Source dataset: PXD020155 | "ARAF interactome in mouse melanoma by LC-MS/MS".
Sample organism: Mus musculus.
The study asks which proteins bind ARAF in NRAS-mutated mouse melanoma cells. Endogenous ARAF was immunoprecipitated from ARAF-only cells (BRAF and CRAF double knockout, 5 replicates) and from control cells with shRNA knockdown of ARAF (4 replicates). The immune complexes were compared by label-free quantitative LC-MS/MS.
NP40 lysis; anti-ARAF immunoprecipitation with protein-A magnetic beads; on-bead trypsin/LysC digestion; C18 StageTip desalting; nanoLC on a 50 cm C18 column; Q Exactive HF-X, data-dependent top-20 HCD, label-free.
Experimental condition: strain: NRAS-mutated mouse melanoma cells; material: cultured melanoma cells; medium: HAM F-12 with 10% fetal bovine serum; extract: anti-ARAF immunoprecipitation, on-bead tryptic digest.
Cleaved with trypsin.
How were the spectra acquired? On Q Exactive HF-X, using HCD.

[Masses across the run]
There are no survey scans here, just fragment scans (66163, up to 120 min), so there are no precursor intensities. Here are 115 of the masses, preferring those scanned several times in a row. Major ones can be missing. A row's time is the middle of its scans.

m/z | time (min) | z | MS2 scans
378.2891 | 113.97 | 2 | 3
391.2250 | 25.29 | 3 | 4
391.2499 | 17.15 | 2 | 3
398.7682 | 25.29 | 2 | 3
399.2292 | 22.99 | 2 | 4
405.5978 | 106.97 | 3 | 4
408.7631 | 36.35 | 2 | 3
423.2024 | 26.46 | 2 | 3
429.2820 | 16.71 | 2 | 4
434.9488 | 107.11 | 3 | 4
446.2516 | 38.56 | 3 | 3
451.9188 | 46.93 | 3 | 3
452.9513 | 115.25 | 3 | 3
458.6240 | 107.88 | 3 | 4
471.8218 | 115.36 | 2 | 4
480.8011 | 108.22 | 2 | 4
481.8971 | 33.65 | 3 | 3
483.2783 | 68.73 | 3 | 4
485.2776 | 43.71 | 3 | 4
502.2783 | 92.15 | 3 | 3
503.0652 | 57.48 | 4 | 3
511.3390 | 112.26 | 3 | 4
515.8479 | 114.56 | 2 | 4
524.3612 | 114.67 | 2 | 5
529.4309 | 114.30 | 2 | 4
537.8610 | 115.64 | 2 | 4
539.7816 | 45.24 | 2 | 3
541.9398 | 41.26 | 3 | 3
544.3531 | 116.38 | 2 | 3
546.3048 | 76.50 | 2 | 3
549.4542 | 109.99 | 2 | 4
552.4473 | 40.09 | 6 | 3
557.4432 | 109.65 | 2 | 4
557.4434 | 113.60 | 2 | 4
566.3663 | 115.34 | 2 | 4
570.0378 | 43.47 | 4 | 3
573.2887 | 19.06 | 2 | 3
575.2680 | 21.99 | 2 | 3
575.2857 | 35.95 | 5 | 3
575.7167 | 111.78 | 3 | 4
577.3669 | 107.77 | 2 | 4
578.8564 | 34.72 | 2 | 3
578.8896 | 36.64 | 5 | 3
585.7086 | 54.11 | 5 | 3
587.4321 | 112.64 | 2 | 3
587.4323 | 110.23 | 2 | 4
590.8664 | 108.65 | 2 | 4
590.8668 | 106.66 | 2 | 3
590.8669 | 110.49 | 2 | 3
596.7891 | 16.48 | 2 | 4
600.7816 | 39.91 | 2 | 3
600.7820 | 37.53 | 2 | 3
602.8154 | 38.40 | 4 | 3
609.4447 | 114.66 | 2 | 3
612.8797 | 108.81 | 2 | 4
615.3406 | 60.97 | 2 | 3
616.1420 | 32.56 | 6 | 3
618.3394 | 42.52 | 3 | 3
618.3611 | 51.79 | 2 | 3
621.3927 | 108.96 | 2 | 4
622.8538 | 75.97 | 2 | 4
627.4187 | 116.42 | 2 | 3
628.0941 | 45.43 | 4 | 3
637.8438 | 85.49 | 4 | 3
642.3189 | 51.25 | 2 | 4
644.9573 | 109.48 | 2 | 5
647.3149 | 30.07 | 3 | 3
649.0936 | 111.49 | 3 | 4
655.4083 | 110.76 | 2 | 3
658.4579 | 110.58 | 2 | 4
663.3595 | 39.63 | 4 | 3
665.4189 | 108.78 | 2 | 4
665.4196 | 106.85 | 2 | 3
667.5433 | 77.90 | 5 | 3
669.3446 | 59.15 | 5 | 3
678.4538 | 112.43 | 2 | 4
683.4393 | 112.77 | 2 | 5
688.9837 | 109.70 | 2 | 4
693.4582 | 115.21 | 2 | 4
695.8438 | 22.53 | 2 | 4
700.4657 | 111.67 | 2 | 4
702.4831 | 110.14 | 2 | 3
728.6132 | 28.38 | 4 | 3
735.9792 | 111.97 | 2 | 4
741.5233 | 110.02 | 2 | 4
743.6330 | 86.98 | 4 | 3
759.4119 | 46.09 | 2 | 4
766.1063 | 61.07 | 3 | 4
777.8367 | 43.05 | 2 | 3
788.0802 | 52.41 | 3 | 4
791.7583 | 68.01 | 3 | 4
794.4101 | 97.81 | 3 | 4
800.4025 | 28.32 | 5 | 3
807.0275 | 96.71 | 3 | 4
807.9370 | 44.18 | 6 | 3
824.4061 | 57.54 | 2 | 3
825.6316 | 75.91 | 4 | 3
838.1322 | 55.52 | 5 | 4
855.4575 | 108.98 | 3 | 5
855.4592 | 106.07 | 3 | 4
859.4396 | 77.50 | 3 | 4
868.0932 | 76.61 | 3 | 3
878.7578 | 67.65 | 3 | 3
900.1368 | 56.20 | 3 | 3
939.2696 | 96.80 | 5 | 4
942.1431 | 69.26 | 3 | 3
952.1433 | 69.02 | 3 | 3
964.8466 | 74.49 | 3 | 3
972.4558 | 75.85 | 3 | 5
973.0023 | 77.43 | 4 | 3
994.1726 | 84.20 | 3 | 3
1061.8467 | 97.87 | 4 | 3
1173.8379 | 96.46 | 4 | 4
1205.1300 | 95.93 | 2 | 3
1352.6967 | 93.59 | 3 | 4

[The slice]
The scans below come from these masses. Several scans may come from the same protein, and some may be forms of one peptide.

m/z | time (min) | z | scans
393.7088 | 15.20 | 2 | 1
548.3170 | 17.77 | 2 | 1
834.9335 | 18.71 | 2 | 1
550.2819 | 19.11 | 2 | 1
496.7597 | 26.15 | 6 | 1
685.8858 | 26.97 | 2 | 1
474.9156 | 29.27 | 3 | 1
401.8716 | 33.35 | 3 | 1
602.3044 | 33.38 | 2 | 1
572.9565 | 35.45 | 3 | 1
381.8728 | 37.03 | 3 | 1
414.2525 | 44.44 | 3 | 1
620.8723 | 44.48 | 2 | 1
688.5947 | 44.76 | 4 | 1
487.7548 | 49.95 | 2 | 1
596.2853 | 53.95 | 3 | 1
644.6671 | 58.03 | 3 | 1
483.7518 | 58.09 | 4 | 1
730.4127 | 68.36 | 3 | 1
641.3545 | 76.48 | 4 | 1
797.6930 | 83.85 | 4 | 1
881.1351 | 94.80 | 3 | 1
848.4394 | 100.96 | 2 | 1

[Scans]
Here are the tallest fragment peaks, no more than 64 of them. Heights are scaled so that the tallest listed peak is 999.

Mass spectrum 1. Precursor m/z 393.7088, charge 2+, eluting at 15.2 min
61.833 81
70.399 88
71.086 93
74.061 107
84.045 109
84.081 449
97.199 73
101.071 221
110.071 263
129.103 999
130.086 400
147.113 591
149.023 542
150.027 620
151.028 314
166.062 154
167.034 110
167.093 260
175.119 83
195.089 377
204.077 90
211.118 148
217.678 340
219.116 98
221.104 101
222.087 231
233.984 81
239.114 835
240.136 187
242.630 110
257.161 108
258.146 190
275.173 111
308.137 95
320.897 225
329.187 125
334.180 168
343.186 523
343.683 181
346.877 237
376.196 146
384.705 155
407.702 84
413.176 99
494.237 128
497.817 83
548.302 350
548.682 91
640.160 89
Call: THSSVQK, probability 0.85
Source protein: Protein Smaug homolog 1 (Samd4a, Q8CBY1) (or a close relative)
Interpreted peaks:
y1	147.11
y2	275.17
y5	548.30
y6++	343.19
b2	239.11
b4	413.18
y1-H2O	129.10
y1-NH3	130.09
y2-H2O	257.16
y2-NH3	258.15
y6-H2O++	334.18
b2-H2O	221.10
b3-H2O	308.14
b5-H2O	494.24
a1	74.06
a2	211.12
precursor-H2O++	384.71
imm. Q-NH3	84.05
imm. K-NH3	84.08
imm. Q	101.07
imm. H	110.07

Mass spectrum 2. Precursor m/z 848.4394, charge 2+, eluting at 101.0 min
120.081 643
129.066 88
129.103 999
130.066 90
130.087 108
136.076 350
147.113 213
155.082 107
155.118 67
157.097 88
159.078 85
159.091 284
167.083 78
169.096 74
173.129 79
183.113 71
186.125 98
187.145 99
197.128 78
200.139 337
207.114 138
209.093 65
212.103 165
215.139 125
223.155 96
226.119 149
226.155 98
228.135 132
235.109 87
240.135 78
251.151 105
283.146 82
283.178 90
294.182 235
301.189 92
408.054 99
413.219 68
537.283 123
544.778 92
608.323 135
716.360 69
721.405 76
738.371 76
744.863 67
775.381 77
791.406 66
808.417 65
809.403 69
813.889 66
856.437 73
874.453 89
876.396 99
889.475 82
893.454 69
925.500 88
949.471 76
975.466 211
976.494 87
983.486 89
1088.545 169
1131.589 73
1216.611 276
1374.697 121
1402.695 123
Call: [+42.0106]-MFRDQVGVLAGWFK, probability 0.99
Source protein: Protein Smaug homolog 1 (Samd4a, Q8CBY1)
Interpreted peaks:
y1	147.11
y2	294.18
y4	537.28
y5	608.32
y6	721.41
b7	876.40
b8	975.47
b9	1088.55
b9++	544.78
b11	1216.61
b12	1402.70
b13++	775.38
y1-H2O	129.10
y1-NH3	130.09
a12	1374.70
imm. F	120.08
imm. W	159.09

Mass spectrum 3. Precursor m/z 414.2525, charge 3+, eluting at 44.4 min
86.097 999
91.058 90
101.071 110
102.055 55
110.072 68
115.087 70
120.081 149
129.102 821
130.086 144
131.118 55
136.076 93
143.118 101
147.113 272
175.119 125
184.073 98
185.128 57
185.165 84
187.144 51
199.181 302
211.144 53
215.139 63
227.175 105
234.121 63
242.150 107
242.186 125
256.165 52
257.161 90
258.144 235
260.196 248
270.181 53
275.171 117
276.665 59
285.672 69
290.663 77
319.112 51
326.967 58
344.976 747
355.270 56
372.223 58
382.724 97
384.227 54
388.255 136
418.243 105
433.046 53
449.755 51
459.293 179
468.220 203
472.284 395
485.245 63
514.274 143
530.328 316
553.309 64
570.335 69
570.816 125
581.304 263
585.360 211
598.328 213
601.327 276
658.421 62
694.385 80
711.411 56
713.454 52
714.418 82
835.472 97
Call: QARELLAALQK, probability 0.99
Source protein: Calcium homeostasis endoplasmic reticulum protein (Cherp, Q8CGZ0)
Interpreted peaks:
y1	147.11
y2	275.17
y3	388.26
y4	459.29
y5	530.33
b4	485.25
b5	598.33
b6	711.41
y1-H2O	129.10
y1-NH3	130.09
y2-H2O	257.16
y2-NH3	258.14
b4-NH3	468.22
b4-H2O++	234.12
b5-NH3	581.30
b5-H2O++	290.66
b6-NH3	694.39
b7-H2O++	382.72
b8-H2O	835.47
b8-H2O++	418.24
a1	101.07
a5	570.34
int LAA	256.17
imm. L/I	86.10
imm. E	102.06

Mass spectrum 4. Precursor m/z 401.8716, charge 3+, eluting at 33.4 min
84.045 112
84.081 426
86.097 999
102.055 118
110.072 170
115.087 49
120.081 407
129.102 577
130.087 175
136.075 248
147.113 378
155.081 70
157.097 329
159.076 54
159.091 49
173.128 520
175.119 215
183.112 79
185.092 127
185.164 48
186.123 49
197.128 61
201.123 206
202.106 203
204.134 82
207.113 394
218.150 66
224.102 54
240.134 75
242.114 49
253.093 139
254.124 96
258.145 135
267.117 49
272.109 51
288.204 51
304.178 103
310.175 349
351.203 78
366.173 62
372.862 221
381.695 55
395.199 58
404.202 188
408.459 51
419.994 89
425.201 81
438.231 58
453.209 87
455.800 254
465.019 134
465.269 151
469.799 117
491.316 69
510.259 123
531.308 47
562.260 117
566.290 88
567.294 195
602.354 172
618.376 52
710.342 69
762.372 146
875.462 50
Call: SPGSLSLHDYK, probability 0.99
Source protein: Transcription factor JunB (Junb, P09450)
Interpreted peaks:
y1	147.11
y2	310.18
y3	425.20
y4	562.26
y6	762.37
y6++	381.70
y7	875.46
y7++	438.23
y9++	510.26
y10+++	372.86
b2	185.09
b3	242.11
y1-H2O	129.10
y1-NH3	130.09
b3-H2O	224.10
a2	157.10
int GSL-H2O	240.13
int GSL	258.15
int SLHD	453.21
imm. K-NH3	84.08
imm. L/I	86.10
imm. H	110.07
imm. Y	136.08

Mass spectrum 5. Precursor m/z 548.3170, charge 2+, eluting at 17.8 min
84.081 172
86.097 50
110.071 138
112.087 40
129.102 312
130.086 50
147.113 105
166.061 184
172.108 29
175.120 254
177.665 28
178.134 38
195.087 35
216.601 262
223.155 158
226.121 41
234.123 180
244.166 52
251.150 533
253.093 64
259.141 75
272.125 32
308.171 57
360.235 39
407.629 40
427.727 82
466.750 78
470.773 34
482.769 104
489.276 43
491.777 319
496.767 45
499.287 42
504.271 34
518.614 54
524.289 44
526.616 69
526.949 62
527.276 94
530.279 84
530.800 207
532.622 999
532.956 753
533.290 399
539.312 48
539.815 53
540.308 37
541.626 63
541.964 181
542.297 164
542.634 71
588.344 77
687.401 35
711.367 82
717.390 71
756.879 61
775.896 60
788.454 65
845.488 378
Call: LHGTVVEGRK, probability 0.99
Source protein: RNA binding protein fox-1 homolog 2 (Rbfox2, Q8BP71) (or a close relative)
Interpreted peaks:
y1	147.11
y3	360.24
y4	489.28
y5	588.34
y7	788.45
y8	845.49
y9++	491.78
b2	251.15
b3	308.17
y1-H2O	129.10
y1-NH3	130.09
y9-H2O++	482.77
b9-NH3++	466.75
a2	223.16
precursor-H2O++	539.31
imm. K-NH3	84.08
imm. L/I	86.10
imm. H	110.07
imm. R-NH3	112.09
precursor-H2O++ M+1	539.82

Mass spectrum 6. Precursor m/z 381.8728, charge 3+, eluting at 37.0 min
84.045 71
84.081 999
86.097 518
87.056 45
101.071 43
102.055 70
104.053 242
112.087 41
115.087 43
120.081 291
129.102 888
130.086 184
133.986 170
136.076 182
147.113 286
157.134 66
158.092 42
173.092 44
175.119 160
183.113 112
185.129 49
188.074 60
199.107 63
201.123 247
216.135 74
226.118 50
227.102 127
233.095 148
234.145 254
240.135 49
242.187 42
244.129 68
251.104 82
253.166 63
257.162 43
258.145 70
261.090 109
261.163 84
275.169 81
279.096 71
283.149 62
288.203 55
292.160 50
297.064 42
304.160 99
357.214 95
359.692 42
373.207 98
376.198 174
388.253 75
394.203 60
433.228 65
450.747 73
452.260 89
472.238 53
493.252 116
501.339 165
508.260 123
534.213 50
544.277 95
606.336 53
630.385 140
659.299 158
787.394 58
Call: KDLKDYFSK, probability 0.99
Source protein: Heterogeneous nuclear ribonucleoprotein D0 (Hnrnpd, Q60668)
Interpreted peaks:
y1	147.11
y2	234.15
y4	544.28
y5	659.30
y6	787.39
y6++	394.20
y7++	450.75
y8++	508.26
b2	244.13
b3	357.21
y1-H2O	129.10
y1-NH3	130.09
b2-H2O	226.12
b2-NH3	227.10
b5-NH3++	292.16
a2	216.14
precursor-NH3+++	376.20
int DLKD	472.24
imm. K-NH3	84.08
imm. L/I	86.10
imm. F	120.08
imm. Y	136.08

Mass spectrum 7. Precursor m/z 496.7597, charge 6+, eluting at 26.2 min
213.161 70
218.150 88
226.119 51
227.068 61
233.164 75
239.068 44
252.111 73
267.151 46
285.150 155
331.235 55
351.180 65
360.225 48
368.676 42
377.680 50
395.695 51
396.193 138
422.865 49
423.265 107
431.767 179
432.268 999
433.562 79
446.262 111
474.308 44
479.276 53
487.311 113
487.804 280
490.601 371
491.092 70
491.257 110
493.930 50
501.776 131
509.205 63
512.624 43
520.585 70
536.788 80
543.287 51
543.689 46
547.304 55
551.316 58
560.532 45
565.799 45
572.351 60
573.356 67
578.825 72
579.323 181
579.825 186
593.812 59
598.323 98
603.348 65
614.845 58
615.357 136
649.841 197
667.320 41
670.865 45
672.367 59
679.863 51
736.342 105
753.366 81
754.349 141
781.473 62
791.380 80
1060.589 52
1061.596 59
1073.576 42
Call: none found

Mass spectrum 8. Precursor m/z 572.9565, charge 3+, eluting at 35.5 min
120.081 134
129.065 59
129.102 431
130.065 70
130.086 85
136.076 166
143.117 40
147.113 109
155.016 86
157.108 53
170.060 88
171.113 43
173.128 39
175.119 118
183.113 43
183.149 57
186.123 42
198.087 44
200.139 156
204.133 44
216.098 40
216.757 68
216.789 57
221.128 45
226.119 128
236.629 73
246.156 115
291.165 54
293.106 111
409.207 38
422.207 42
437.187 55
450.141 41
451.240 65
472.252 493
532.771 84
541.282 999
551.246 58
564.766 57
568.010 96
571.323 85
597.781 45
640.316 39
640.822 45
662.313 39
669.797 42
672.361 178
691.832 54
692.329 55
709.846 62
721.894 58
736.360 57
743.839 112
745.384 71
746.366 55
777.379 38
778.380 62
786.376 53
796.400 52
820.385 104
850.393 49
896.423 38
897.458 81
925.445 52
Call: GASAFKEEPQTVPEAR, probability 0.99
Source protein: Transcription factor JunB (Junb, P09450)
Interpreted peaks:
y1	175.12
y2	246.16
y4	472.25
y4++	236.63
y5	571.32
y6	672.36
b2	129.07
b3	216.10
b8	820.39
b14++	736.36
y1-H2O	157.11
b3-H2O	198.09
b11-H2O++	564.77
imm. F	120.08

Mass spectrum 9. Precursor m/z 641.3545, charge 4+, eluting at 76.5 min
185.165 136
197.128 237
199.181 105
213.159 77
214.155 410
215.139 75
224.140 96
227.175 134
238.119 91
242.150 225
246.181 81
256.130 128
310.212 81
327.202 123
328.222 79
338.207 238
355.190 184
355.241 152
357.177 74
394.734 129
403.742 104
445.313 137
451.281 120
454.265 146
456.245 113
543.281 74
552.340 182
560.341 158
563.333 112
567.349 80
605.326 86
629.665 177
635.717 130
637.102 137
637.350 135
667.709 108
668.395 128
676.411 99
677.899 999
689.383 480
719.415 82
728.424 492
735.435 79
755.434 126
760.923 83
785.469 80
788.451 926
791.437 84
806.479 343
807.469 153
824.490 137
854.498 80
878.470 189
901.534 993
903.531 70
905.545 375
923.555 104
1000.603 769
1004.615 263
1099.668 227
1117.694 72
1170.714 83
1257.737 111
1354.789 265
Call: RFEEAARRPLPLTFSDLLQFR, probability 0.80
Source protein: a variant or close relative of Unconventional myosin-If (Myo1f, P70248), if the peptide is right
Interpreted peaks:
y4	563.33
y5	676.41
y6	791.44
y7	878.47
y17+++	667.71
b16+++	629.67
b10-NH3++	605.33
b13-NH3++	760.92
Probably mixed in: QLLLTPSAVVIVEDAKVK [z=3] - b2 242.15, y2 246.18, y4 445.31, y5 560.34, y6 689.38, y7 788.45, b8 824.49, y8 901.53, b9 923.56, y9 1000.60, y10 1099.67, y12 1257.74, y13 1354.79

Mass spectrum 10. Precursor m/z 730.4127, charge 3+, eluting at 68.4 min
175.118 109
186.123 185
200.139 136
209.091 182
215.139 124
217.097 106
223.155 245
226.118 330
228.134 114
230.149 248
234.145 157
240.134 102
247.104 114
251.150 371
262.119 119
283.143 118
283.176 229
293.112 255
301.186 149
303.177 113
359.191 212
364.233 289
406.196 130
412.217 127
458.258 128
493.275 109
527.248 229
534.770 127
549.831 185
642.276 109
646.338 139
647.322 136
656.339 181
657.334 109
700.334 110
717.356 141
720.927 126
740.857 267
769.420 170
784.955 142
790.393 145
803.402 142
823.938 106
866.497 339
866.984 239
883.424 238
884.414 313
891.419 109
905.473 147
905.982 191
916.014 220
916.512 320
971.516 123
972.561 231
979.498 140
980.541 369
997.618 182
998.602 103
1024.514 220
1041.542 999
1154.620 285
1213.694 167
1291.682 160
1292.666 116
Call: TKEVYELLDTPGRVLLQSK, probability 0.90
Source protein: Bifunctional phosphoribosylaminoimidazole carboxylase/phosphoribosylaminoimidazole succinocarboxamide synthetase (Paics, Q9DCL9)
Interpreted peaks:
y2	234.15
y9	997.62
y10++	549.83
y11	1213.69
y14++	784.96
y15++	866.50
y16++	916.01
y17++	980.54
b2	230.15
b3	359.19
b4	458.26
y16++ M+1	916.51

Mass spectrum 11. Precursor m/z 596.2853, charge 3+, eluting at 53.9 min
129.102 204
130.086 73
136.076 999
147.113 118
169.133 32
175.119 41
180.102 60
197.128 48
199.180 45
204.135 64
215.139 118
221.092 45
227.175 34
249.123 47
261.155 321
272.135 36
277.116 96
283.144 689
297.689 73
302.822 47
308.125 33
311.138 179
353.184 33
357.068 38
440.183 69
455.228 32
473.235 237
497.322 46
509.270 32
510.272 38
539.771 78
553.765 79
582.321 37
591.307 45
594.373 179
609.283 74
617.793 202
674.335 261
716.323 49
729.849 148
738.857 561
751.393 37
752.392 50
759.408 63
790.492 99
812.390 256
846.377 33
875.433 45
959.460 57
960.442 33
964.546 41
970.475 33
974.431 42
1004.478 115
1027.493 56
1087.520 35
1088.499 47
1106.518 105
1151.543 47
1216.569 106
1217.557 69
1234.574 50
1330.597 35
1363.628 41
Call: YFEIQFSRGGEPDGGK, probability 0.99
Source protein: Unconventional myosin-If (Myo1f, P70248)
Interpreted peaks:
y1	147.11
y2	204.14
y3	261.16
y5	473.24
y8	716.32
y10	959.46
y11	1106.52
y11++	553.77
y12	1234.57
y12++	617.79
y13++	674.34
y14++	738.86
y15++	812.39
b2	311.14
b3	440.18
y1-H2O	129.10
y1-NH3	130.09
y5-H2O	455.23
y12-H2O	1216.57
y12-NH3	1217.56
y12-NH3++	609.28
y14-H2O++	729.85
a2	283.14
int FE-CO	249.12
int FE	277.12
imm. Y	136.08

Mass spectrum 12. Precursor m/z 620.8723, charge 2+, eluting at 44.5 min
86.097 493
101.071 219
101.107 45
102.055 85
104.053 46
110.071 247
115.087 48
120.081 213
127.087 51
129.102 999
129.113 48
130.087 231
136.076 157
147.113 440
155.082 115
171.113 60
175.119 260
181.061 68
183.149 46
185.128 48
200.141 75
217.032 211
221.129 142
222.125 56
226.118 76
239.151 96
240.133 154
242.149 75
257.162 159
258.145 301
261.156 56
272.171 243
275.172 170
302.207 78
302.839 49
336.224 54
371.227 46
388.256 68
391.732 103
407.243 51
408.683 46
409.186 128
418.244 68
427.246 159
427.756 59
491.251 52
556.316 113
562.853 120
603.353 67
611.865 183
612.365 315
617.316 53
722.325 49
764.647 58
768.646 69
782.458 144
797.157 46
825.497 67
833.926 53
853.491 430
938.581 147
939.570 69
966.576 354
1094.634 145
Same neutral mass as scan 3, at another charge and at about the same time. The peaks in common include scan 3's y1, y2 and y3.
Call: QARELLAALQK, probability 0.90
Source protein: Calcium homeostasis endoplasmic reticulum protein (Cherp, Q8CGZ0)
Interpreted peaks:
y1	147.11
y2	275.17
y3	388.26
b7	782.46
b7++	391.73
b8	853.49
b8++	427.25
b9	966.58
b10	1094.63
y1-H2O	129.10
y1-NH3	130.09
y2-H2O	257.16
y2-NH3	258.15
y3-NH3	371.23
b8-H2O++	418.24
a1	101.07
a8	825.50
a9	938.58
precursor-H2O++	611.87
precursor-NH3++	612.37
int LA	185.13
int LQ	242.15
imm. L/I	86.10
imm. K	101.11
imm. E	102.06
imm. R	129.11

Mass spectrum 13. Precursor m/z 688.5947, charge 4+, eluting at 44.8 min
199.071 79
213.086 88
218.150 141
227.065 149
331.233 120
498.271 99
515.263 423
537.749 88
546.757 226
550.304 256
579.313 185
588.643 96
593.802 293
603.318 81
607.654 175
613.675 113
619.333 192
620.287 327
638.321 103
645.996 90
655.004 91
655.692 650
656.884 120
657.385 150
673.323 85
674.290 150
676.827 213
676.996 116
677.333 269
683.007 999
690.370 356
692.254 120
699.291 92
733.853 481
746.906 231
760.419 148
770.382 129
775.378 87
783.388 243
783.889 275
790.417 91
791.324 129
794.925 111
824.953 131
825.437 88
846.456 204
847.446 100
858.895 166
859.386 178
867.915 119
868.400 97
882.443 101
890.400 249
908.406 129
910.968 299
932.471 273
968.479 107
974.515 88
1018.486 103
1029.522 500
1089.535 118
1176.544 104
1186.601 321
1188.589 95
Call: ARPPSEHSTEFLNVPDQGVAGMQRK, probability 0.99
Source protein: Unconventional myosin-If (Myo1f, P70248)
Interpreted peaks:
y5	619.33
y6	690.37
y8	846.46
y9	974.52
y10	1089.54
y11	1186.60
y11++	593.80
b6	638.32
b7	775.38
b10++	546.76
b11++	620.29
b12++	676.83
b13++	733.85
b14++	783.39
b10-H2O++	537.75
b12++ M+1	677.33
b14++ M+1	783.89

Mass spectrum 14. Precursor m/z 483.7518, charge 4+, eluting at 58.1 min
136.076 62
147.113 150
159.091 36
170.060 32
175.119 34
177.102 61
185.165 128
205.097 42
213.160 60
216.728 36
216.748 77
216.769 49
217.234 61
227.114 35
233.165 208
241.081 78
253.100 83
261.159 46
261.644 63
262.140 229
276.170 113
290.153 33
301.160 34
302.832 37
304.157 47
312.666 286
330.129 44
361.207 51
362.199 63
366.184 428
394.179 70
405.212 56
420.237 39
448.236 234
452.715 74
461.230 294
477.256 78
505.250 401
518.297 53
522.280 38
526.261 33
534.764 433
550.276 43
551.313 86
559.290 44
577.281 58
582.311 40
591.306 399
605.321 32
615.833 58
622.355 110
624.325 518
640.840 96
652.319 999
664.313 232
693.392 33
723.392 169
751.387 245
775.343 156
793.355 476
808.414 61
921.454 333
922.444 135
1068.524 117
Call: SRGFGFVLFKESESVDK, probability 0.99
Source protein: Heterogeneous nuclear ribonucleoprotein D0 (Hnrnpd, Q60668)
Interpreted peaks:
y1	147.11
y2	262.14
y3	361.21
y5	577.28
y6	664.31
y7	793.36
y8	921.45
y8++	461.23
y9	1068.52
y9++	534.76
y10++	591.31
y11++	640.84
b3	301.16
b5	505.25
b6	652.32
b7	751.39
y7-H2O	775.34
y8-NH3++	452.72
b2-NH3	227.11
a5	477.26
a6	624.33
a7	723.39
int GF-CO	177.10
int VL-CO	185.17
int GF	205.10
int VL	213.16
int LF-CO	233.17
int LF	261.16
int FK	276.17
int FKE	405.21
int LFKE	518.30

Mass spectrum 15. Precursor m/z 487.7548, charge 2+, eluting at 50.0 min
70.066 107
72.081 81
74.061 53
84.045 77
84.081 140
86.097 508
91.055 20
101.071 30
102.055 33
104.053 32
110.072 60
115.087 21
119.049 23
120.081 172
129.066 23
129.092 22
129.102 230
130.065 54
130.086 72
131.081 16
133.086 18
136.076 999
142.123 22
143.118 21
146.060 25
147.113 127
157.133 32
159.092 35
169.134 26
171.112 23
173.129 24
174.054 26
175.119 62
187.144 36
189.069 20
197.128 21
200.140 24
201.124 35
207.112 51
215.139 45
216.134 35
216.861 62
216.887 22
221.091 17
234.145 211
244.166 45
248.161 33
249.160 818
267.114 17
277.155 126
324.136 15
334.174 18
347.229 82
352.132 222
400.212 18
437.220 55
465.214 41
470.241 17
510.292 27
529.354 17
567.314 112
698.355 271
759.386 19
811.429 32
Call: YIMGYISK, probability 0.99
Source protein: Unconventional myosin-If (Myo1f, P70248)
Interpreted peaks:
y1	147.11
y2	234.15
y3	347.23
y4	510.29
y5	567.31
y6	698.36
b2	277.16
b4	465.21
y1-H2O	129.10
y1-NH3	130.09
y2-H2O	216.13
a2	249.16
a4	437.22
int IS-CO	173.13
int MG	189.07
int IS	201.12
int GY	221.09
int GYI	334.17
int MGY	352.13
imm. K-NH3	84.08
imm. L/I	86.10
imm. M	104.05
imm. Y	136.08

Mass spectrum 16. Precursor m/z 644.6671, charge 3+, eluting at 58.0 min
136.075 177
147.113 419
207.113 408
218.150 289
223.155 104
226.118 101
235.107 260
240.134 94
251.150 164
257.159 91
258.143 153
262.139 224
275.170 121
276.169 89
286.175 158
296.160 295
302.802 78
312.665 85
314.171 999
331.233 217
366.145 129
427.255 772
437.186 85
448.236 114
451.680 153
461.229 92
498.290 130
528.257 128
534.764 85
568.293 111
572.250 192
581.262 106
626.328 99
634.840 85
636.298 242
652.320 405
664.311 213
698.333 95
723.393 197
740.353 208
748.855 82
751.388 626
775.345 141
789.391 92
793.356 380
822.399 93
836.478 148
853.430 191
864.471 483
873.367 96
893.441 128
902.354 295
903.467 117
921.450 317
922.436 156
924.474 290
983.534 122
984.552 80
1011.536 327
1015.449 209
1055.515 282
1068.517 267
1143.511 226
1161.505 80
The same neutral mass as scan 14, in a different charge state and at about the same time. Shared peaks include that scan's y1, y2, y6, y7, y8, y8++, y9 and y9++.
Call: SRGFGFVLFKESESVDK, probability 0.99
Source protein: Heterogeneous nuclear ribonucleoprotein D0 (Hnrnpd, Q60668)
Interpreted peaks:
y1	147.11
y2	262.14
y6	664.31
y7	793.36
y8	921.45
y8++	461.23
y9	1068.52
y9++	534.76
b6	652.32
b7	751.39
b8	864.47
b9	1011.54
b11++	634.84
b16++	893.44
y7-H2O	775.35
b11-NH3++	626.33
a7	723.39
a8	836.48

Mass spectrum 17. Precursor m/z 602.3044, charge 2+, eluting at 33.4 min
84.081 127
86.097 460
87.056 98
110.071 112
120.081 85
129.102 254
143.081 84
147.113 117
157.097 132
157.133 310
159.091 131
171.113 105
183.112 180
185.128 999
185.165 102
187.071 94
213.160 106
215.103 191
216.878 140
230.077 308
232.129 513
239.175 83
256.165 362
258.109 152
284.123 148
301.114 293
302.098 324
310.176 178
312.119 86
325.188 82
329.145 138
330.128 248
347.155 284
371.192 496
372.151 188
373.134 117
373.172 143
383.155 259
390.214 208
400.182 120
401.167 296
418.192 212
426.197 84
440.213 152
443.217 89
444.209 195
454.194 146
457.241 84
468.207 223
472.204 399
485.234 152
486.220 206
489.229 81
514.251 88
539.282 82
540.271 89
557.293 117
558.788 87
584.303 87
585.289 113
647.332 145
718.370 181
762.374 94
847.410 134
Same neutral mass as scan 4, in a different charge state and at about the same time. The peaks in common include that scan's y1, y2 and y6.
Call: SPGSLSLHDYK, probability 0.90
Source protein: Transcription factor JunB (Junb, P09450)
Interpreted peaks:
y1	147.11
y2	310.18
y6	762.37
y10++	558.79
b4	329.15
y1-H2O	129.10
a2	157.10
imm. K-NH3	84.08
imm. L/I	86.10
imm. H	110.07

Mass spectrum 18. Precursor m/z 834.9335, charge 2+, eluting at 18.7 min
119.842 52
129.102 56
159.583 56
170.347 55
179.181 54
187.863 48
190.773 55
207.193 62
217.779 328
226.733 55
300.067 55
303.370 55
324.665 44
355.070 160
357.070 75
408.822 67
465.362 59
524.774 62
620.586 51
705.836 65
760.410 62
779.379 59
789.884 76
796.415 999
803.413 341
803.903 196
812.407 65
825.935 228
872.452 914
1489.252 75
Call: no reliable match

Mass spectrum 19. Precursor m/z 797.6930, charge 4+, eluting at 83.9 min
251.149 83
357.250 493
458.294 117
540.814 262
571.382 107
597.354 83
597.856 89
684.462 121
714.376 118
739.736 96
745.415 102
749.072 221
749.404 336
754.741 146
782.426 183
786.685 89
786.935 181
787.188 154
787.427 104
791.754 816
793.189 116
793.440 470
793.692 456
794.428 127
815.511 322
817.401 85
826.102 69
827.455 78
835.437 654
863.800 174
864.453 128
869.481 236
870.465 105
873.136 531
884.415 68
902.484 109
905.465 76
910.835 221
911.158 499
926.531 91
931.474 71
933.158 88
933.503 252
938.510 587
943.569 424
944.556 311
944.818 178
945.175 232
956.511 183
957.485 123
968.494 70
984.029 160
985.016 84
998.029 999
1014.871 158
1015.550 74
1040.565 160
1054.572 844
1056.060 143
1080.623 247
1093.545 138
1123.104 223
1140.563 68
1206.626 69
Call: SLERDIIEGGSLRTPLQELHQMILTPIK, probability 0.90
Source protein: Protein Smaug homolog 1 (Samd4a, Q8CBY1)
Interpreted peaks:
y3	357.25
y4	458.29
y5	571.38
y6	684.46
y7	815.51
y8	943.57
y9	1080.62
y9++	540.81
y10++	597.35
b6	714.38
b7	827.46
b8	956.51
b16++	869.48
b17++	933.50
b18++	998.03
b19++	1054.57
b20++	1123.10
b20+++	749.07
b21+++	791.75
b22+++	835.44
b23+++	873.14
b24+++	910.84
y8-NH3	926.53
b8-H2O	938.51
b11-NH3	1140.56
precursor-H2O++++	793.19
precursor-NH3++++	793.44
int LH	251.15
y10++ M+1	597.86
b20+++ M+1	749.40
precursor-NH3++++ M+1	793.69

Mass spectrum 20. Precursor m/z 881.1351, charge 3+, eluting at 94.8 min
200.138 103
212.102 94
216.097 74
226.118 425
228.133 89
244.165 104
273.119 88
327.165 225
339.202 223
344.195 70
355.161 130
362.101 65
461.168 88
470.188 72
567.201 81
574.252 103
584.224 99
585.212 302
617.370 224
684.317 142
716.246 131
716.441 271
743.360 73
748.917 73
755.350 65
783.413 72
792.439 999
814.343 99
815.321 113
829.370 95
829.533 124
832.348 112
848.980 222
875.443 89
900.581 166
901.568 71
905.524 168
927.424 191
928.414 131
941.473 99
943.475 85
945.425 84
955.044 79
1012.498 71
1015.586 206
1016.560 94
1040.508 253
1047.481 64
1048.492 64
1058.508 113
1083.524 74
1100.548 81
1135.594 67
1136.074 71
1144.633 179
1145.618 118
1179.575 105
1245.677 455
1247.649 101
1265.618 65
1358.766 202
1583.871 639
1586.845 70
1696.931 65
Call: QSGVDDMVLLPQITEDAIVSNLRK, probability 0.99
Source protein: a variant or close relative of Unconventional myosin-If (Myo1f, P70248)
Interpreted peaks:
y5	617.37
y6	716.44
y7	829.53
y9	1015.59
y10	1144.63
y11	1245.68
y12	1358.77
y14	1583.87
y14++	792.44
y15	1696.93
y15++	848.98
y16++	905.52
y17++	955.04
y20++	1135.59
b2	216.10
b3	273.12
b8	832.35
b9	945.43
b10	1058.51
y3-NH3++	200.14
b4-NH3	355.16
b5-NH3	470.19
b6-H2O	584.22
b6-NH3	585.21
b7-NH3	716.25
b8-H2O	814.34
b8-NH3	815.32
b9-H2O	927.42
b9-NH3	928.41
b10-H2O	1040.51
b12-H2O	1265.62
precursor-NH3+++	875.44
int PQ	226.12
int NL	228.13
int LPQ	339.20
int DDM	362.10
int VDDM	461.17
int PQITED	684.32

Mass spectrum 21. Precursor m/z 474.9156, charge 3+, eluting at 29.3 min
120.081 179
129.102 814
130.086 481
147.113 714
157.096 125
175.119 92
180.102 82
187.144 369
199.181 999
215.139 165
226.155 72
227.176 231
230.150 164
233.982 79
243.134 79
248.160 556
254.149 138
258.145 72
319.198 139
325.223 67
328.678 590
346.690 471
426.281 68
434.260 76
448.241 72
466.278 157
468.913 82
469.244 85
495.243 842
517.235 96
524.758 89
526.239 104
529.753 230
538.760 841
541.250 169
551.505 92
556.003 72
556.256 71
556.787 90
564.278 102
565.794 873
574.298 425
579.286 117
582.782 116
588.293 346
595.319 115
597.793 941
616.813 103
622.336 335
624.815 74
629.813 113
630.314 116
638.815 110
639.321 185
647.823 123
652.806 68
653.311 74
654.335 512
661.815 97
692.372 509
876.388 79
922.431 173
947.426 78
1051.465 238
Call: RERVDFADSVTK, probability 0.90
Source protein: Unconventional myosin-If (Myo1f, P70248)
Interpreted peaks:
y1	147.11
y2	248.16
y4	434.26
b5++	328.68
b8++	495.24
b9++	538.76
b10++	588.29
b11++	638.82
y1-H2O	129.10
y1-NH3	130.09
y2-H2O	230.15
y11-H2O++	624.82
b5-NH3	639.32
b9-H2O++	529.75
b10-H2O++	579.29
b11-H2O++	629.81
precursor-H2O+++	468.91
precursor-NH3+++	469.24
imm. F	120.08
b11-H2O++ M+1	630.31
Probably mixed in: VGTIEDDPEYRK [z=3] - b2 157.10, b3 258.15, y3 466.28, y4 595.32, y5 692.37, y7 922.43, y8 1051.47

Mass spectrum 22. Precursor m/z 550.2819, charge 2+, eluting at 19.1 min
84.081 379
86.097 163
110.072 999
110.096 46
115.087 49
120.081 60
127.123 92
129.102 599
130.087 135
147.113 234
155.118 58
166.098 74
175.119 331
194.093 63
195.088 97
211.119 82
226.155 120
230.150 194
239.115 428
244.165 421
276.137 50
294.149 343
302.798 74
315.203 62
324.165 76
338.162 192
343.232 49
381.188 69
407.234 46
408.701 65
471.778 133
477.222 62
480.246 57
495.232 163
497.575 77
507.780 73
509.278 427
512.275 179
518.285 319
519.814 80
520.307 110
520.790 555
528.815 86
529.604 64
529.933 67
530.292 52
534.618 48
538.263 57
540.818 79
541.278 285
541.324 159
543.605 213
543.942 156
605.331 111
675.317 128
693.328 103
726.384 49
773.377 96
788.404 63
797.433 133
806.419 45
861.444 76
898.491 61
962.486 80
Call: HTAANPTIM[+15.9949]K, probability 0.99
Source protein: Protein Smaug homolog 1 (Samd4a, Q8CBY1)
Interpreted peaks:
y1	147.11
y2	294.15
y3	407.23
y5	605.33
y8	861.44
y9	962.49
b2	239.12
b4	381.19
b5	495.23
b7	693.33
b8	806.42
b9++	477.22
y1-H2O	129.10
y1-NH3	130.09
y2-CH4SO	230.15
y2-H2O	276.14
y3-CH4SO	343.23
y7-NH3	773.38
b7-H2O	675.32
b7-H2O++	338.16
b8-H2O	788.40
a2	211.12
precursor-CH4SO++	518.29
precursor-H2O++	541.28
imm. K-NH3	84.08
imm. L/I	86.10
imm. H	110.07

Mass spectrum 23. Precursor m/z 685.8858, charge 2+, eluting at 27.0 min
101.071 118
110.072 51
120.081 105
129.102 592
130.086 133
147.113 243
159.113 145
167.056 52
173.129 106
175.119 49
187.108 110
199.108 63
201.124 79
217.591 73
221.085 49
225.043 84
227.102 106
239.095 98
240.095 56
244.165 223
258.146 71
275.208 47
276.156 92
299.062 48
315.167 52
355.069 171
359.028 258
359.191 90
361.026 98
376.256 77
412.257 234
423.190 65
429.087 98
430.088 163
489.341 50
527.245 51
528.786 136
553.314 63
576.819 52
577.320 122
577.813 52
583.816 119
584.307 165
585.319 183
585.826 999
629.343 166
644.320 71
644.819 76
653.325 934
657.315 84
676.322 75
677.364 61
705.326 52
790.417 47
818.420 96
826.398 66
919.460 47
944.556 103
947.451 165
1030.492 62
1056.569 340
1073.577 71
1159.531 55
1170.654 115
Call: LSPENNQVLTKK, probability 0.99
Source protein: Transcription initiation factor TFIID subunit 12 (Taf12, Q8VE65)
Interpreted peaks:
y1	147.11
y2	275.21
y3	376.26
y4	489.34
y8	944.56
y10	1170.65
y10++	585.83
y11++	629.34
b2	201.12
y1-H2O	129.10
y1-NH3	130.09
y9-NH3	1056.57
y9-NH3++	528.79
y10-H2O++	576.82
y10-NH3++	577.32
a2	173.13
precursor-NH3++	677.36
imm. Q	101.07

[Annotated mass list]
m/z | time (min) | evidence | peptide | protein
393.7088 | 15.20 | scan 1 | THSSVQK | Samd4a (or a close relative)
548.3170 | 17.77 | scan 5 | LHGTVVEGRK | Rbfox2 (or a close relative)
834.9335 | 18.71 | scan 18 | no label | -
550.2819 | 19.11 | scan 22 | HTAANPTIM[+15.9949]K | Samd4a
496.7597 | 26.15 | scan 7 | no label | -
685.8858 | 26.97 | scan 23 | LSPENNQVLTKK | Taf12
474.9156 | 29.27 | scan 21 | RERVDFADSVTK | Myo1f
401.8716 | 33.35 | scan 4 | SPGSLSLHDYK | Junb
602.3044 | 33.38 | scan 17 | SPGSLSLHDYK | Junb
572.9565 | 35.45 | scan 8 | GASAFKEEPQTVPEAR | Junb
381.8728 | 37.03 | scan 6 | KDLKDYFSK | Hnrnpd
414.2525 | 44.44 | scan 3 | QARELLAALQK | Cherp
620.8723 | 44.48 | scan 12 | QARELLAALQK | Cherp
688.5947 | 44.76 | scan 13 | ARPPSEHSTEFLNVPDQGVAGMQRK | Myo1f
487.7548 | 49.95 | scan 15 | YIMGYISK | Myo1f
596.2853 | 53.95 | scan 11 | YFEIQFSRGGEPDGGK | Myo1f
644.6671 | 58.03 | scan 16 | SRGFGFVLFKESESVDK | Hnrnpd
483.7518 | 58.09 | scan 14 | SRGFGFVLFKESESVDK | Hnrnpd
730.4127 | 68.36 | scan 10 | TKEVYELLDTPGRVLLQSK | Paics
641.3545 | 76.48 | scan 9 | RFEEAARRPLPLTFSDLLQFR (uncertain) | a variant or close relative of Myo1f, if the peptide is right
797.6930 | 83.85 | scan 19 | SLERDIIEGGSLRTPLQELHQMILTPIK | Samd4a
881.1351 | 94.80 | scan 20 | QSGVDDMVLLPQITEDAIVSNLRK | a variant or close relative of Myo1f
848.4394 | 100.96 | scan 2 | [+42.0106]-MFRDQVGVLAGWFK | Samd4a

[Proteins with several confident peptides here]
- Scans 1, 2, 19 and 22: 4 peptides of Protein Smaug homolog 1 (Samd4a, Q8CBY1). These scans cover residues 2-15, 389-416, 619-628 and 649-655 of its 711 residues. 1 of the peptides could also come from a close relative.
- Scans 4, 8 and 17: 2 peptides of Transcription factor JunB (Junb, P09450). These scans cover residues 23-33 and 232-247 of its 344 residues.
- Scans 6, 14 and 16: 2 peptides of Heterogeneous nuclear ribonucleoprotein D0 (Hnrnpd, Q60668). These scans cover residues 111-119 and 137-153 of its 355 residues.
- Scans 11, 13, 15, 20 and 21: 5 peptides of Unconventional myosin-If (Myo1f, P70248) or of its close relatives. Scan 9 may belong here too.